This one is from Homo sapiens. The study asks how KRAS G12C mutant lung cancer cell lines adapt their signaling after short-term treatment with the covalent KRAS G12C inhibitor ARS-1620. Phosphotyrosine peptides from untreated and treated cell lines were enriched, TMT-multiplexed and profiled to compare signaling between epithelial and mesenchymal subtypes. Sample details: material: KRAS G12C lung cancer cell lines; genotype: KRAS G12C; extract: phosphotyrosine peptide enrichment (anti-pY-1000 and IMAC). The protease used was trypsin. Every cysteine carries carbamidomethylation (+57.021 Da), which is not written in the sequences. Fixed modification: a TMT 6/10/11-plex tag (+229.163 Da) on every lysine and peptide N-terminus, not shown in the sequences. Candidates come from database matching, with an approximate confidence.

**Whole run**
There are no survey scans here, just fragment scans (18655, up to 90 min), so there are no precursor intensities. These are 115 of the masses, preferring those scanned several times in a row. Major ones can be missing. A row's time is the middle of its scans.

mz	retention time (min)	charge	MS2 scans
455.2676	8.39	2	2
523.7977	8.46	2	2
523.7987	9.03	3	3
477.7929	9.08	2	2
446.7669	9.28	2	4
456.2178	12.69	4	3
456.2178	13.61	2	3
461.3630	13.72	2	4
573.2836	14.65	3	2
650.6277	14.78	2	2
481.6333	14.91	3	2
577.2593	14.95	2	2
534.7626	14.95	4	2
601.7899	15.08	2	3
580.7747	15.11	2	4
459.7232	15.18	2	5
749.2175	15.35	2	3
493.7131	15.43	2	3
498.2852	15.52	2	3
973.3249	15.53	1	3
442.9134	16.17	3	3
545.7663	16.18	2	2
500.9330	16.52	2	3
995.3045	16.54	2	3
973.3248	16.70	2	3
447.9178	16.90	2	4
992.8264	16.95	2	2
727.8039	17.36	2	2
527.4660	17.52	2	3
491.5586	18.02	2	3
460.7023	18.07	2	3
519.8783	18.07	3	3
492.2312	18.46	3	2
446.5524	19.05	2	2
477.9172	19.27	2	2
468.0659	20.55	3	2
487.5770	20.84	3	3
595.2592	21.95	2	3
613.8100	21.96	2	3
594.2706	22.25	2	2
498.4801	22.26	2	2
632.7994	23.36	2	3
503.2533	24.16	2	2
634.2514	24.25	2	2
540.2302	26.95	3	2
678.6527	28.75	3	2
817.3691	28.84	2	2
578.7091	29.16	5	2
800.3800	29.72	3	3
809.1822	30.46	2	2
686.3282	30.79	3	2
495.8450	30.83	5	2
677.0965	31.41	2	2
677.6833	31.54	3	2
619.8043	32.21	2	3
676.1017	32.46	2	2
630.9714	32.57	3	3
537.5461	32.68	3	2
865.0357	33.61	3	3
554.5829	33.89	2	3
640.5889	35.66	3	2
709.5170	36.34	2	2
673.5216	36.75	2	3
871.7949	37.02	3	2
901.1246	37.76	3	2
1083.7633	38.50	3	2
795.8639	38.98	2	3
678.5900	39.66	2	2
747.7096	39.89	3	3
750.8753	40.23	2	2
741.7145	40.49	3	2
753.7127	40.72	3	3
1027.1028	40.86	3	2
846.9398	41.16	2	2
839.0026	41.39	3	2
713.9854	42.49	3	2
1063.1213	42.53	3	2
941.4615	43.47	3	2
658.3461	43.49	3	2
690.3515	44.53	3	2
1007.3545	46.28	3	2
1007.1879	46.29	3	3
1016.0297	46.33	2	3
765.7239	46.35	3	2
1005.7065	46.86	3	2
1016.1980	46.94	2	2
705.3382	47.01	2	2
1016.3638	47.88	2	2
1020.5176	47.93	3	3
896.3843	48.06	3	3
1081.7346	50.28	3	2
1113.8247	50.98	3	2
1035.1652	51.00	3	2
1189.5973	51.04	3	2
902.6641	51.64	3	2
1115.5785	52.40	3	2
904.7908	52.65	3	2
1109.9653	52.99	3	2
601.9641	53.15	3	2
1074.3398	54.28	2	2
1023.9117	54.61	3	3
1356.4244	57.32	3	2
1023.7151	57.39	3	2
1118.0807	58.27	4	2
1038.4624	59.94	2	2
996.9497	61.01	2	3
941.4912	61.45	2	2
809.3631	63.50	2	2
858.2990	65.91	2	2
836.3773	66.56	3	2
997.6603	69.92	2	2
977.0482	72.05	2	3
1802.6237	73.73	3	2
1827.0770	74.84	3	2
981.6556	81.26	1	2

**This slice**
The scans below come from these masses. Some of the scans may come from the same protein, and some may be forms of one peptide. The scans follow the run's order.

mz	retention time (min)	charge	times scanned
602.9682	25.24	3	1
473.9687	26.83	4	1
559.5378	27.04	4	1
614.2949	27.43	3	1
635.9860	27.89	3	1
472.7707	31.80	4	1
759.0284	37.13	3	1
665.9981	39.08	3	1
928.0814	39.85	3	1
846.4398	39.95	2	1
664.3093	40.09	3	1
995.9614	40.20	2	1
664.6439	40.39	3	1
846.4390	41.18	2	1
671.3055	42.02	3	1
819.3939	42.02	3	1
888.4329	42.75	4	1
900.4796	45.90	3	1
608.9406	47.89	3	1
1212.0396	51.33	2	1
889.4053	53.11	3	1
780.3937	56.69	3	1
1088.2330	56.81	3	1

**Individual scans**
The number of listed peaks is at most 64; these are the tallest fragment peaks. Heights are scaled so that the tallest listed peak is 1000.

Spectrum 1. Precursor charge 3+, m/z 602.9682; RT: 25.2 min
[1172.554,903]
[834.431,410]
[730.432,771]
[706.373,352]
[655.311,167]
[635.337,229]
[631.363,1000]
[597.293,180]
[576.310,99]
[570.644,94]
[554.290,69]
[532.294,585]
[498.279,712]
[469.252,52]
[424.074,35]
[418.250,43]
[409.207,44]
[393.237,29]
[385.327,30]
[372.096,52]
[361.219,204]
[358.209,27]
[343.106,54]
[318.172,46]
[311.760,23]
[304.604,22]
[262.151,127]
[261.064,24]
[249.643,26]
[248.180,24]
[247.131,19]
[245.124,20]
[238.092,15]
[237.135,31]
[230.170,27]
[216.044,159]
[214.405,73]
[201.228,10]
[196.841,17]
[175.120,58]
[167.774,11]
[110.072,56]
Match: STNVVY[+79.9663]QAHHVSR
Assignment confidence: 99%
Other possibilities: none found
Protein: Bifunctional 3'-phosphoadenosine 5'-phosphosulfate synthase 2 (PAPSS2, O95340)
Annotated peaks: immonium H 110.072, y(1) 175.120, immonium Y(ph) 216.044, cleaved tag 230.170, internal HV 237.135, y(2)-17 245.124, y(4)^2 249.643, y(2) 262.151, y(5)^2 318.172, internal VY[+79.9663] 343.106, y(3) 361.219, internal Y[+79.9663]Q 372.096, y(7)-17^2 409.207, b(2) 418.250, y(4) 498.279, b(3) 532.294, precursor-17^3 597.293, b(4) 631.363, y(5) 635.337, b(9)^2 655.311, y(6) 706.373, b(5) 730.432, y(7) 834.431, b(8) 1172.554

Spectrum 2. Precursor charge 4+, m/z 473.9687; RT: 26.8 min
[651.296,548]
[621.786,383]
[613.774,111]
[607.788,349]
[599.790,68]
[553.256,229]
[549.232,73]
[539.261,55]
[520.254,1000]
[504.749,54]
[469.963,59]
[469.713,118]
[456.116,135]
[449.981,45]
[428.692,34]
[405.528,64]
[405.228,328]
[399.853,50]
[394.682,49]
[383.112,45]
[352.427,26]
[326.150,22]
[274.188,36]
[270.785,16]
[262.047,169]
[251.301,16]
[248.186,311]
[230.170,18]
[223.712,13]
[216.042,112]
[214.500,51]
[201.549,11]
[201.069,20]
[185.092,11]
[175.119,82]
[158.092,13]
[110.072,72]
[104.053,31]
Match: Y[+79.9663]RFQSNHMDMVR
Assignment confidence: 95%
Other possibilities: none found
Protein: 5-formyltetrahydrofolate cyclo-ligase (MTHFS, P49914)
Annotated peaks: immonium M 104.053, immonium H 110.072, y(1)-17 158.092, y(1) 175.119, immonium Y(ph) 216.042, cleaved tag 230.170, y(2) 274.188, y(5)^2 326.150, y(6)^2 394.682, y(3) 405.228, precursor-17^4 469.713, precursor-17^4 M+1 469.963, y(4) 520.254, b(6)^2 553.256, b(7)^2 621.786, y(5) 651.296

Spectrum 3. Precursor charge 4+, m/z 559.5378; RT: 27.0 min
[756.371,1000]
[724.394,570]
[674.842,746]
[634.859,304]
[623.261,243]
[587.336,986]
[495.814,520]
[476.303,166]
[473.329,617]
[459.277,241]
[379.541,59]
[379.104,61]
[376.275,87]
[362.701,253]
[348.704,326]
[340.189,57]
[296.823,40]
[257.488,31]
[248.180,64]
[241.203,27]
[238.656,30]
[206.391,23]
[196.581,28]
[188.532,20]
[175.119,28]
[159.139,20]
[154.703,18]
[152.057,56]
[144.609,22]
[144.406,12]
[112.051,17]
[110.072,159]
Match: TQQHY[+79.9663]YDKCPK
Assignment confidence: 50%
Other possibilities: TQQHYY[+79.9663]DKCPK, probability 45%
Positional isomers that this scan does not fully resolve.
Protein: Glycogen phosphorylase, liver form (PYGL, P06737)
Annotated peaks for the leading candidate: immonium H 110.072, b(4)^2 362.701, y(1) 376.275, b(2) 459.277, y(2) 473.329, y(4)^2 495.814, b(3) 587.336, b(7)^2 623.261, y(6)^2 634.859, b(4) 724.394, y(7)^2 756.371

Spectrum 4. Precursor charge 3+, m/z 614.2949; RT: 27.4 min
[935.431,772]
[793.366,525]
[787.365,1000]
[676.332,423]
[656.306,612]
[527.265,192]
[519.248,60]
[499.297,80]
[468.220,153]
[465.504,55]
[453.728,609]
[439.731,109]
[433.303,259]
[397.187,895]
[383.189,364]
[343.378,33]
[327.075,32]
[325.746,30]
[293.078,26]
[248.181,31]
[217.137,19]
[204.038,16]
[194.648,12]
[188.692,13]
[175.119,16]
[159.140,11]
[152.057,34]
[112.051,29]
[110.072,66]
Match: CHEHLMQY[+79.9663]GK
Assignment confidence: 99%
Other possibilities: none found
Protein: Circadian locomoter output cycles protein kaput (CLOCK, O15516)
Annotated peaks: immonium H 110.072, b(4)^2 397.187, y(2) 433.303, b(5)^2 453.728, y(5)^2 468.220, b(6)^2 519.248, b(2) 527.265, b(3) 656.306, y(3) 676.332, y(4)-17 787.365, b(4) 793.366, y(5) 935.431

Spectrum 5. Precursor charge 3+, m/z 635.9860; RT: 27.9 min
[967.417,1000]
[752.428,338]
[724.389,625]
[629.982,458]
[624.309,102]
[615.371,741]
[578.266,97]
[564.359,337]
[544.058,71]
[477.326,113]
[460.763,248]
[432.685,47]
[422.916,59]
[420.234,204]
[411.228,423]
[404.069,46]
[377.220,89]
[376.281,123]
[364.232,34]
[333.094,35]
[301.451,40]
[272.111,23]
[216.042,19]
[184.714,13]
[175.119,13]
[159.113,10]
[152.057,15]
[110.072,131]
Match: AVTNHSVY[+79.9663]CSTK picked at isotope +1
Assignment confidence: 65%
Other possibilities: AVTNHS[+79.9663]VYCSTK picked at isotope +1, probability 35%
Positional isomers that this scan does not fully resolve.
Protein: L-xylulose reductase (DCXR, Q7Z4W1)
Annotated peaks for the leading candidate: immonium H 110.072, immonium Y(ph) 216.042, y(1) 376.281, internal Y[+79.9663]C 404.069, b(6)-18^2 411.228, b(6)^2 420.234, b(7)-18^2 460.763, y(2) 477.326, y(3) 564.359, b(4) 615.371, precursor-17^3 629.982, y(4) 724.389, b(5) 752.428, y(5) 967.417

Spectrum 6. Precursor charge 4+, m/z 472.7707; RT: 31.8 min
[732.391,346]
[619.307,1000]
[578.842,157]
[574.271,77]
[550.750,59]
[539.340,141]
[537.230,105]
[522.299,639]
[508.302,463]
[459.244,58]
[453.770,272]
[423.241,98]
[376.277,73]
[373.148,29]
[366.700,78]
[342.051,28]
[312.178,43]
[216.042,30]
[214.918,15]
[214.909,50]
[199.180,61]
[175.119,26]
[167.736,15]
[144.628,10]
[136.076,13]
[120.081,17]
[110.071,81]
Match: ICLDLQALLY[+79.9663]K
Assignment confidence: 90%
Other possibilities: none found
Protein: Platelet factor 4 variant (PF4V1, P10720)
Annotated peaks: immonium Y 136.076, immonium Y(ph) 216.042, y(3)^2 366.700, y(1) 376.277, y(4)^2 423.241, y(2) 619.307, y(3) 732.391

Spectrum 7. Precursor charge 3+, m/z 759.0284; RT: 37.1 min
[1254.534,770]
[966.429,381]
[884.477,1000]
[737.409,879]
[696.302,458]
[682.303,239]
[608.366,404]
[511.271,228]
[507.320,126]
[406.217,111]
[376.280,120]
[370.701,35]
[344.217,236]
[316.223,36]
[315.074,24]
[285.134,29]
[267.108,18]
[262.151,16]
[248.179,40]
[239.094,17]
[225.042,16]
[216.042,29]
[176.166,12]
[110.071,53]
Match: NPGNQAAY[+79.9663]EHFETMK
Assignment confidence: 99%
Other possibilities: none found
Protein: Vinculin (VCL, P18206)
Annotated peaks: immonium H 110.071, immonium Y(ph) 216.042, internal EH 267.108, internal HF 285.134, internal AY[+79.9663] 315.074, a(1) 316.223, b(1) 344.217, y(1) 376.280, y(2) 507.320, y(6)^2 511.271, y(3) 608.366, b(10)^2 696.302, y(4) 737.409, y(5) 884.477, y(14)^2 966.429, b(9) 1254.534

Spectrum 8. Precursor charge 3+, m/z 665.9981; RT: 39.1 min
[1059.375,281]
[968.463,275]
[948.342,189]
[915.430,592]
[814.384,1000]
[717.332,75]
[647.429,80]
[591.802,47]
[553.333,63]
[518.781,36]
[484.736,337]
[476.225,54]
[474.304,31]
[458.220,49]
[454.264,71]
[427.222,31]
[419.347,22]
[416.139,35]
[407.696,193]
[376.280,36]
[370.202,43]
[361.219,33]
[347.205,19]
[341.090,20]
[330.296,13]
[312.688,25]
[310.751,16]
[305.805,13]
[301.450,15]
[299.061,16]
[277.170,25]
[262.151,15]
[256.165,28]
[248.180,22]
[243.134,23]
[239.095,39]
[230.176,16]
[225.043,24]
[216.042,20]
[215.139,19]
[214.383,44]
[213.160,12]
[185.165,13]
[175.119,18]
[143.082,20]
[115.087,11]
Match: DLIY[+79.9663]TLYY[+79.9663]WK
Assignment confidence: 45%
Other possibilities: DLIY[+79.9663]TLY[+79.9663]YWK, probability 15%; another sequence or form, probability 40%
Positional isomers that this scan does not fully resolve.
Protein: Tissue factor (F3, P13726), if the peptide is right
Annotated peaks for the leading candidate: y(1) 376.280, y(4)-17^2 476.225, y(4)^2 484.736, y(6)^2 591.802, y(4) 968.463

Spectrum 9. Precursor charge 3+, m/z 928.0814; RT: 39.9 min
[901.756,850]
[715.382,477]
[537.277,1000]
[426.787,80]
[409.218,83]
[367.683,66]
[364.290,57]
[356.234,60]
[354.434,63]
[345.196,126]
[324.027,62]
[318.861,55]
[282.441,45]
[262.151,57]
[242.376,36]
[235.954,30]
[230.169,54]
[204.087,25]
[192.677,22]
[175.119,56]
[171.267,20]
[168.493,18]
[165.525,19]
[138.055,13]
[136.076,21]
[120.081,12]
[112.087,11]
Match: DLEQPTYRY[+79.9663]ESSSYTDQFSR picked at isotope +1
Assignment confidence: 25%
Other possibilities: DLEQPTYRYESSSY[+79.9663]TDQFSR picked at isotope +1, probability 25%; DLEQPTY[+79.9663]RYESSSYTDQFSR picked at isotope +1, probability 15%; DLEQPTYRYES[+79.9663]SSYTDQFSR picked at isotope +1, probability 5%; another sequence or form, probability 30%
Positional isomers that this scan does not fully resolve.
Protein: Tight junction protein 1 (TJP1, Q07157), if the peptide is right
Annotated peaks for the leading candidate: immonium R-17 112.087, immonium F 120.081, immonium Y 136.076, y(1) 175.119, cleaved tag 230.169, y(2) 262.151, b(1) 345.196, y(3) 409.218, y(4) 537.277, b(4) 715.382

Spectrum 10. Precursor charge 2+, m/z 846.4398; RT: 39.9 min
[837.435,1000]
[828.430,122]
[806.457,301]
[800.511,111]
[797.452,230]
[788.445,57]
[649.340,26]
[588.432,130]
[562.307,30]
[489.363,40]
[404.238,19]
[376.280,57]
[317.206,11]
Match: SSGTSY[+79.9663]PDVLK
Assignment confidence: 90%
Other possibilities: SSGTS[+79.9663]YPDVLK, probability 5%
Positional isomers that this scan does not fully resolve.
Protein: Serine protease 1 (PRSS1, P00760, Bos taurus), a common contaminant
Annotated peaks for the leading candidate: b(1) 317.206, y(1) 376.280, b(2) 404.238, y(2) 489.363, b(4) 562.307, y(3) 588.432, b(5) 649.340, precursor-98^2 797.452, y(5) 800.511, precursor-18^2 837.435

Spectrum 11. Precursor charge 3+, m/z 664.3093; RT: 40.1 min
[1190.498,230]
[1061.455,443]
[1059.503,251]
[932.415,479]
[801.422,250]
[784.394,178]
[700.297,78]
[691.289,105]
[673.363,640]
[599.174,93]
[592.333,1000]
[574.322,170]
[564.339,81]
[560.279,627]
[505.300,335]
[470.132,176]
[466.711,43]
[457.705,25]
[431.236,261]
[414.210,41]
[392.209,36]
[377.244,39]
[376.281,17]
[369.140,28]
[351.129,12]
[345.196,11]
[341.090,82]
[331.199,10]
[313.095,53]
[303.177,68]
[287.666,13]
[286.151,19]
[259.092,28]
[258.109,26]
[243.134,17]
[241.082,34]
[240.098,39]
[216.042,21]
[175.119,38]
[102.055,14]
Match: FQSPY[+79.9663]EEQLEQQR
Assignment confidence: 99%
Other possibilities: none found
Protein: Golgi integral membrane protein 4 (GOLIM4, O00461)
Annotated peaks: immonium E 102.055, y(1) 175.119, immonium Y(ph) 216.042, internal EQ-18 240.098, internal EE-18 241.082, internal LE 243.134, internal EQ 258.109, internal EE 259.092, y(2)-17 286.151, y(2) 303.177, internal PY[+79.9663]-28 313.095, internal PY[+79.9663] 341.090, y(6)-18^2 392.209, y(3)-17 414.210, y(3) 431.236, internal PY[+79.9663]E 470.132, b(2) 505.300, y(4) 560.279, a(3) 564.339, b(3)-18 574.322, b(3) 592.333, internal PY[+79.9663]EE 599.174, y(5) 673.363, y(10)-18^2 691.289, y(10)^2 700.297, y(6)-17 784.394, y(6) 801.422, b(5) 932.415, y(8) 1059.503, b(6) 1061.455, b(7) 1190.498

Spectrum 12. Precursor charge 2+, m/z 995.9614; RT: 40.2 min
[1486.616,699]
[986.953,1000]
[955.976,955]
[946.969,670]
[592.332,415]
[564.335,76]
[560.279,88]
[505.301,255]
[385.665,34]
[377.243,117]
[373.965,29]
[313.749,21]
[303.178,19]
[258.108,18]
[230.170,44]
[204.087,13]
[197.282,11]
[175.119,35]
The same neutral mass as scan 11, in a different charge state and at about the same time. Recurring here: that scan's b(2), b(3), y(1), y(2) and y(4).
Match: FQSPY[+79.9663]EEQLEQQR
Assignment confidence: 99%
Other possibilities: none found
Protein: Golgi integral membrane protein 4 (GOLIM4, O00461)
Annotated peaks: y(1) 175.119, cleaved tag 230.170, internal EQ 258.108, y(2) 303.178, b(1) 377.243, b(2) 505.301, y(4) 560.279, a(3) 564.335, b(3) 592.332, precursor-98^2 946.969, precursor-18^2 986.953, y(11) 1486.616

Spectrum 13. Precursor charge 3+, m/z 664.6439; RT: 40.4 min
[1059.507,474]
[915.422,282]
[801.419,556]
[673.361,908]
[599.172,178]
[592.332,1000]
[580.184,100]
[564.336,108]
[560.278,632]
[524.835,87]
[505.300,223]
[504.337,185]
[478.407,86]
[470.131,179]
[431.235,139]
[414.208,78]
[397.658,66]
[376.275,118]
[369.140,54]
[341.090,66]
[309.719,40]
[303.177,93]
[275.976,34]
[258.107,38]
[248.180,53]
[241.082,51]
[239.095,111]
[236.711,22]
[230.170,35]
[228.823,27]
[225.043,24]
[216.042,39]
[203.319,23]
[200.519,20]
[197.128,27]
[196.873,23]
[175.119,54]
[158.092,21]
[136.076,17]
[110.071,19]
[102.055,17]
Match: FQSPY[+79.9663]EEQLEQQR picked at isotope +1
Assignment confidence: 95%
Other possibilities: none found
Protein: Golgi integral membrane protein 4 (GOLIM4, O00461)
Annotated peaks: immonium E 102.055, immonium Y 136.076, y(1)-17 158.092, y(1) 175.119, immonium Y(ph) 216.042, cleaved tag 230.170, internal EQ 258.107, y(2) 303.177, internal PY[+79.9663] 341.090, y(3)-17 414.208, y(3) 431.235, internal PY[+79.9663]E 470.131, b(2) 505.300, y(4) 560.278, a(3) 564.336, b(3) 592.332, internal PY[+79.9663]EE 599.172, y(5) 673.361, y(6) 801.419, y(8) 1059.507

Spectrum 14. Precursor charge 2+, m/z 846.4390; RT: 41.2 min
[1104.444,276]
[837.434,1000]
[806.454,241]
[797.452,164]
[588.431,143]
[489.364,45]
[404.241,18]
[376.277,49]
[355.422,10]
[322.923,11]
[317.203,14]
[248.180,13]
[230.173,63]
The same precursor as scan 10. The peaks in common include that scan's b(1), b(2), y(1), y(2) and y(3).
Match: SSGTSY[+79.9663]PDVLK
Assignment confidence: 90%
Other possibilities: none found
Protein: Serine protease 1 (PRSS1, P00760, Bos taurus), a common contaminant
Annotated peaks: cleaved tag 230.173, b(1) 317.203, y(1) 376.277, b(2) 404.241, y(2) 489.364, y(3) 588.431, precursor-98^2 797.452, precursor-18^2 837.434, b(8) 1104.444

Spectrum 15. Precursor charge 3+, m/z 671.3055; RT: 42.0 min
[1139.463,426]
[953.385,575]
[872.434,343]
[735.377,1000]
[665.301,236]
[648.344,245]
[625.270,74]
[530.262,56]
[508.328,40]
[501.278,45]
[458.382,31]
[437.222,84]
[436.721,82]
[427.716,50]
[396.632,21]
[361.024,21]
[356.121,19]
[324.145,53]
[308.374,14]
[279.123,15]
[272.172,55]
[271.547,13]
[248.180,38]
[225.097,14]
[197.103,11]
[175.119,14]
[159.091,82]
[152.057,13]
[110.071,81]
Match: YTY[+79.9663]SEWHSFTQPR picked at isotope +1
Assignment confidence: 50%
Other possibilities: Y[+79.9663]TYSEWHSFTQPR picked at isotope +1, probability 45%
Positional isomers that this scan does not fully resolve.
Protein: Desmocollin-2 (DSC2, Q02487) (or a close relative)
Annotated peaks for the leading candidate: immonium H 110.071, immonium W 159.091, y(1) 175.119, internal HS-28 197.103, internal HS 225.097, y(2) 272.172, internal WH 324.145, y(7)-18^2 427.716, y(7)^2 436.721, y(7)^2 M+1 437.222, y(4) 501.278, y(5) 648.344, y(6) 735.377, y(7) 872.434, b(5) 953.385, b(6) 1139.463

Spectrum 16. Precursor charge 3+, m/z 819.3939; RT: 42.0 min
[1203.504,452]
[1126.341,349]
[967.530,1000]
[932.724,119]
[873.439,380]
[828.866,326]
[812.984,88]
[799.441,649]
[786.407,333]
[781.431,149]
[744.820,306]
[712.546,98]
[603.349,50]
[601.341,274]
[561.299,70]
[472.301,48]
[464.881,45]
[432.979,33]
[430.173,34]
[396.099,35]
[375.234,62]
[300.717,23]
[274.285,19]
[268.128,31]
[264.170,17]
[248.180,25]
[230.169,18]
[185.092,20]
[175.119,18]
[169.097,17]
Match: LEEPTPAPSTSY[+79.9663]SPQADSLR picked at isotope +1
Assignment confidence: 85%
Other possibilities: LEEPTPAPST[+79.9663]SYSPQADSLR picked at isotope +1, probability 5%
Positional isomers that this scan does not fully resolve.
Protein: Tight junction protein 1 (TJP1, Q07157)
Annotated peaks for the leading candidate: internal PA 169.097, y(1) 175.119, internal PS 185.092, cleaved tag 230.169, y(3) 375.234, b(2) 472.301, y(5) 561.299, b(3) 601.341, y(13)^2 744.820, b(5)-18 781.431, y(7) 786.407, b(5) 799.441, y(15)^2 828.866, y(8) 873.439, b(7) 967.530, y(10) 1203.504

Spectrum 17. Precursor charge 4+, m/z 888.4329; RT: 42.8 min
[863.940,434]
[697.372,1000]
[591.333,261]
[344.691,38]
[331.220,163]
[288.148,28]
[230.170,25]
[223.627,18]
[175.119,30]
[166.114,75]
Match: SQSEYKPDTPQSGLEY[+79.9663]SGIQELEDRR
Assignment confidence: 55%
Other possibilities: SQSEYKPDT[+79.9663]PQSGLEYSGIQELEDRR, probability 20%; SQSEYKPDTPQSGLEYS[+79.9663]GIQELEDRR, probability 5%; SQSEYKPDTPQS[+79.9663]GLEYSGIQELEDRR, probability 5%; another sequence or form, probability 15%
Positional isomers that this scan does not fully resolve.
Protein: Serine/threonine-protein kinase N2 (PKN2, Q16513)
Annotated peaks for the leading candidate: y(2)^2 166.114, y(1) 175.119, y(3)^2 223.627, cleaved tag 230.170, y(4)^2 288.148, y(2) 331.220, y(5)^2 344.691, b(6)^2 591.333, b(8)^2 697.372, precursor-98^4 863.940

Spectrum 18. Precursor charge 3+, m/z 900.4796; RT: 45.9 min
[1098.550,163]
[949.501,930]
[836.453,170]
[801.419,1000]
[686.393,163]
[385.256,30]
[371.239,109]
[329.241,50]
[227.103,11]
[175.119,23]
Match: VIEDDPEAVY[+79.9663]TTTGGKIPVR picked at isotope +1
Assignment confidence: 80%
Other possibilities: another sequence or form, probability 20%
Protein: Ephrin type-A receptor 7 (EPHA7, Q15375), if the peptide is right
Annotated peaks: y(1) 175.119, internal PE 227.103, b(1) 329.241, y(3) 371.239, b(4) 686.393, b(5) 801.419, y(13)^2 836.453, y(15)^2 949.501, b(8) 1098.550

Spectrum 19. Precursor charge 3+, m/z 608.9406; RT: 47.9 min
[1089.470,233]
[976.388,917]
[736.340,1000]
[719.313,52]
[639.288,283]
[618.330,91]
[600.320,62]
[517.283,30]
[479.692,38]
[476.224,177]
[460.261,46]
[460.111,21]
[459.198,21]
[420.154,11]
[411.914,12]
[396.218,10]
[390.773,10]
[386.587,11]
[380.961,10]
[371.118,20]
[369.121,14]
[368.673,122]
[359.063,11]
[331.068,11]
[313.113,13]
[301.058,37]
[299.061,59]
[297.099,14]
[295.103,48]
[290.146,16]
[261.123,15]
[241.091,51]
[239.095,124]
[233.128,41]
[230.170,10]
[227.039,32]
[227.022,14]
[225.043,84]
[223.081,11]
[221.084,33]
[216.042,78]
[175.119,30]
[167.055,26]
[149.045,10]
Match: TEGTY[+79.9663]DLPYWDR
Assignment confidence: 99%
Other possibilities: none found
Protein: Discoidin, CUB and LCCL domain-containing protein 2 (DCBLD2, Q96PD2)
Annotated peaks: y(1) 175.119, immonium Y(ph) 216.042, cleaved tag 230.170, internal PY-28 233.128, internal PY 261.123, y(2) 290.146, internal Y[+79.9663]D-28 331.068, internal Y[+79.9663]D 359.063, y(5)^2 368.673, y(3)-17 459.198, internal TY[+79.9663]D 460.111, b(2) 460.261, y(3) 476.224, b(3) 517.283, b(4)-18 600.320, b(4) 618.330, y(4) 639.288, y(5)-17 719.313, y(5) 736.340, b(6) 976.388, b(7) 1089.470

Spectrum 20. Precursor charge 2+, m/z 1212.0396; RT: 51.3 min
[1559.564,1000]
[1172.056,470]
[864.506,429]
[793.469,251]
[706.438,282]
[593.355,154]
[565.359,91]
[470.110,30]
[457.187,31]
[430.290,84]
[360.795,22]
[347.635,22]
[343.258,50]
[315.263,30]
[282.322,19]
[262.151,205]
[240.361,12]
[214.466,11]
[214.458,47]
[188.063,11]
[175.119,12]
Match: LSYLSAPGSEY[+79.9663]SMYSTDSR
Assignment confidence: 45%
Other possibilities: LSYLSAPGSEYSMY[+79.9663]STDSR, probability 40%; another sequence or form, probability 15%
Positional isomers that this scan does not fully resolve.
Protein: Tight junction protein 1 (TJP1, Q07157)
Annotated peaks for the leading candidate: y(1) 175.119, y(2) 262.151, a(1) 315.263, b(1) 343.258, b(2) 430.290, a(3) 565.359, b(3) 593.355, b(4) 706.438, b(5) 793.469, b(6) 864.506, y(13) 1559.564

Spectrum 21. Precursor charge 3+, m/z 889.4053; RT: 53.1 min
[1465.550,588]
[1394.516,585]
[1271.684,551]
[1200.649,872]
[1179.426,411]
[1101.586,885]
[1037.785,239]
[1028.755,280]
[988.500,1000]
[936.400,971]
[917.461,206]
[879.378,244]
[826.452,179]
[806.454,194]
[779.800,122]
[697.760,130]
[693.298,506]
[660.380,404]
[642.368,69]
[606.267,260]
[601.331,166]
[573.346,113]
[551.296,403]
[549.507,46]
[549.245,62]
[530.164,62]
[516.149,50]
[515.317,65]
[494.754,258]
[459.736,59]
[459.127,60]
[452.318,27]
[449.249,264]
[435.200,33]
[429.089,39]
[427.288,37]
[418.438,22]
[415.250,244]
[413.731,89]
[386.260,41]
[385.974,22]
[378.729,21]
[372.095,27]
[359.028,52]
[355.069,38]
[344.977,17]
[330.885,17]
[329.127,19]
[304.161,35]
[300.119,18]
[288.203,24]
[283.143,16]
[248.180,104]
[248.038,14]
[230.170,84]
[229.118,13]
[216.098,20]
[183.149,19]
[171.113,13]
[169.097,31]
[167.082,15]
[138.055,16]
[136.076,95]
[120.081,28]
Match: LTESPCALVASQY[+79.9663]GWSGNMER picked at isotope +1
Assignment confidence: 99%
Other possibilities: none found
Protein: Endoplasmin (HSP90B1, P14625)
Annotated peaks: immonium Y 136.076, internal VA 171.113, internal SQ 216.098, cleaved tag 230.170, y(2) 304.161, internal PCA 329.127, internal QY[+79.9663] 372.095, y(3) 435.200, internal SQY[+79.9663] 459.127, internal SQY[+79.9663]G 516.149, internal ASQY[+79.9663] 530.164, y(4) 549.245, b(3) 573.346, y(5) 606.267, b(4)-18 642.368, b(4) 660.380, y(6) 693.298, y(11)^2 697.760, y(7) 879.378, b(6) 917.461, y(8) 936.400, b(7) 988.500, b(8) 1101.586, y(9) 1179.426, b(9) 1200.649, b(10) 1271.684, y(11) 1394.516, y(12) 1465.550

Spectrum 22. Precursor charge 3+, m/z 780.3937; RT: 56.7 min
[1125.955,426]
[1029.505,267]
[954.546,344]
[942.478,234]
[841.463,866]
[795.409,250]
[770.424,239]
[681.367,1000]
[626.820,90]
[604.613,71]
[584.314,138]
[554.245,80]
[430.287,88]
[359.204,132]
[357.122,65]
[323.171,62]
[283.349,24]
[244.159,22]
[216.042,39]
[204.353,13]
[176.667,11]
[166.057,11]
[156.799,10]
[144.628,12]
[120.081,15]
Match: SLPAGDALY[+79.9663]LSFNPPQPSR
Assignment confidence: 98%
Other possibilities: none found
Protein: Rho guanine nucleotide exchange factor 2 (ARHGEF2, Q92974)
Annotated peaks: immonium F 120.081, immonium Y(ph) 216.042, internal PPQ 323.171, internal LY[+79.9663] 357.122, y(3) 359.204, b(2) 430.287, y(5) 584.314, y(6) 681.367, b(6) 770.424, y(7) 795.409, b(7) 841.463, y(8) 942.478, b(8) 954.546, y(9) 1029.505

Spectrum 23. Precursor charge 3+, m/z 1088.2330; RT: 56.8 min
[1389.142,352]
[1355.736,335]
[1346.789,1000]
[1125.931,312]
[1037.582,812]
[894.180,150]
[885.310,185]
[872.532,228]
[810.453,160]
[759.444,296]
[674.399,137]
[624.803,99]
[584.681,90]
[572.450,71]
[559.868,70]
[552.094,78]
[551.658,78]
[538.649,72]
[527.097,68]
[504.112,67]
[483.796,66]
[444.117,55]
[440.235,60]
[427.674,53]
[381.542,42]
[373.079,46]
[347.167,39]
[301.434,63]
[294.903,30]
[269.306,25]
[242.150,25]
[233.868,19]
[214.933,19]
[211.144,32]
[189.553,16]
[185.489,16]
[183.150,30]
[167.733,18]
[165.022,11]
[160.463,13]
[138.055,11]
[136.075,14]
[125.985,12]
Match: EVTTVLQADSAEY[+79.9663]AQPLVGGIVGTLHQR picked at isotope +1
Assignment confidence: 50%
Other possibilities: EVTTVLQADS[+79.9663]AEYAQPLVGGIVGTLHQR picked at isotope +1, probability 10%; another sequence or form, probability 40%
Positional isomers that this scan does not fully resolve.
Protein: Discoidin, CUB and LCCL domain-containing protein 2 (DCBLD2, Q96PD2), if the peptide is right
Annotated peaks for the leading candidate: immonium Y 136.075, internal PL-28 183.150, internal PL 211.144, internal LQ 242.150, internal EY[+79.9663] 373.079, y(3) 440.235, internal AEY[+79.9663] 444.117, b(5) 759.444, y(7) 810.453, b(6) 872.532, y(10) 1037.582, y(13) 1346.789

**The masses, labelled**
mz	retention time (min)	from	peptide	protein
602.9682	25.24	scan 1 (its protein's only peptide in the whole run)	STNVVY[+79.9663]QAHHVSR	PAPSS2 (rests on one peptide)
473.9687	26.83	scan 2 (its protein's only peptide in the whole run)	Y[+79.9663]RFQSNHMDMVR	MTHFS (rests on one peptide)
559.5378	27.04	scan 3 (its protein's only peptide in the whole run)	TQQHY[+79.9663]YDKCPK (site uncertain)	PYGL (rests on one peptide)
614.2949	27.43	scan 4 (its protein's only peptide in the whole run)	CHEHLMQY[+79.9663]GK	CLOCK (rests on one peptide)
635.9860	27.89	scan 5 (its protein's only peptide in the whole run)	AVTNHSVY[+79.9663]CSTK picked at isotope +1 (site uncertain)	DCXR (rests on one peptide)
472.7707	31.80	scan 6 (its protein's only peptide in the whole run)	ICLDLQALLY[+79.9663]K	PF4V1 (rests on one peptide)
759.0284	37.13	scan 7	NPGNQAAY[+79.9663]EHFETMK	VCL
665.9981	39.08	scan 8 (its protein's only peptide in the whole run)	DLIY[+79.9663]TLYY[+79.9663]WK (only a guess)	F3, if the peptide is right (rests on one peptide)
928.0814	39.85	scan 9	DLEQPTYRY[+79.9663]ESSSYTDQFSR picked at isotope +1 (only a guess)	TJP1, if the peptide is right
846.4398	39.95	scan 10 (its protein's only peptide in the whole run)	SSGTSY[+79.9663]PDVLK (site uncertain)	PRSS1 of Bos taurus, a contaminant (rests on one peptide)
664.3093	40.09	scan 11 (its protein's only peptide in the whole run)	FQSPY[+79.9663]EEQLEQQR	GOLIM4 (rests on one peptide)
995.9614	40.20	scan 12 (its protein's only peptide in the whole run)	FQSPY[+79.9663]EEQLEQQR	GOLIM4 (rests on one peptide)
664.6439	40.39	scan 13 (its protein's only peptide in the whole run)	FQSPY[+79.9663]EEQLEQQR picked at isotope +1	GOLIM4 (rests on one peptide)
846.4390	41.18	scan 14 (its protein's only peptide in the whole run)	SSGTSY[+79.9663]PDVLK	PRSS1 of Bos taurus, a contaminant (rests on one peptide)
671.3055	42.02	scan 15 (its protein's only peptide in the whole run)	YTY[+79.9663]SEWHSFTQPR picked at isotope +1 (site uncertain)	DSC2 (or a close relative) (rests on one peptide)
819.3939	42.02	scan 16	LEEPTPAPSTSY[+79.9663]SPQADSLR picked at isotope +1 (site uncertain)	TJP1
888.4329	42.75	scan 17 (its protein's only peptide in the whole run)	SQSEYKPDTPQSGLEY[+79.9663]SGIQELEDRR (site uncertain)	PKN2 (rests on one peptide)
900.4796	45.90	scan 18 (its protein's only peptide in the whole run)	VIEDDPEAVY[+79.9663]TTTGGKIPVR picked at isotope +1 (uncertain)	EPHA7, if the peptide is right (rests on one peptide)
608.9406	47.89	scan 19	TEGTY[+79.9663]DLPYWDR	DCBLD2
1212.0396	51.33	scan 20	LSYLSAPGSEY[+79.9663]SMYSTDSR (site uncertain)	TJP1
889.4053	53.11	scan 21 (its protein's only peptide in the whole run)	LTESPCALVASQY[+79.9663]GWSGNMER picked at isotope +1	HSP90B1 (rests on one peptide)
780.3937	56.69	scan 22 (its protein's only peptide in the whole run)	SLPAGDALY[+79.9663]LSFNPPQPSR	ARHGEF2 (rests on one peptide)
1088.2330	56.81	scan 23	EVTTVLQADSAEY[+79.9663]AQPLVGGIVGTLHQR picked at isotope +1 (uncertain)	DCBLD2, if the peptide is right

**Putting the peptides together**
- Scans 16 and 20: 2 peptides of Tight junction protein 1 (TJP1, Q07157). These scans cover residues 820-838 and 956-975 of its 1748 residues. Scan 9 may belong here too.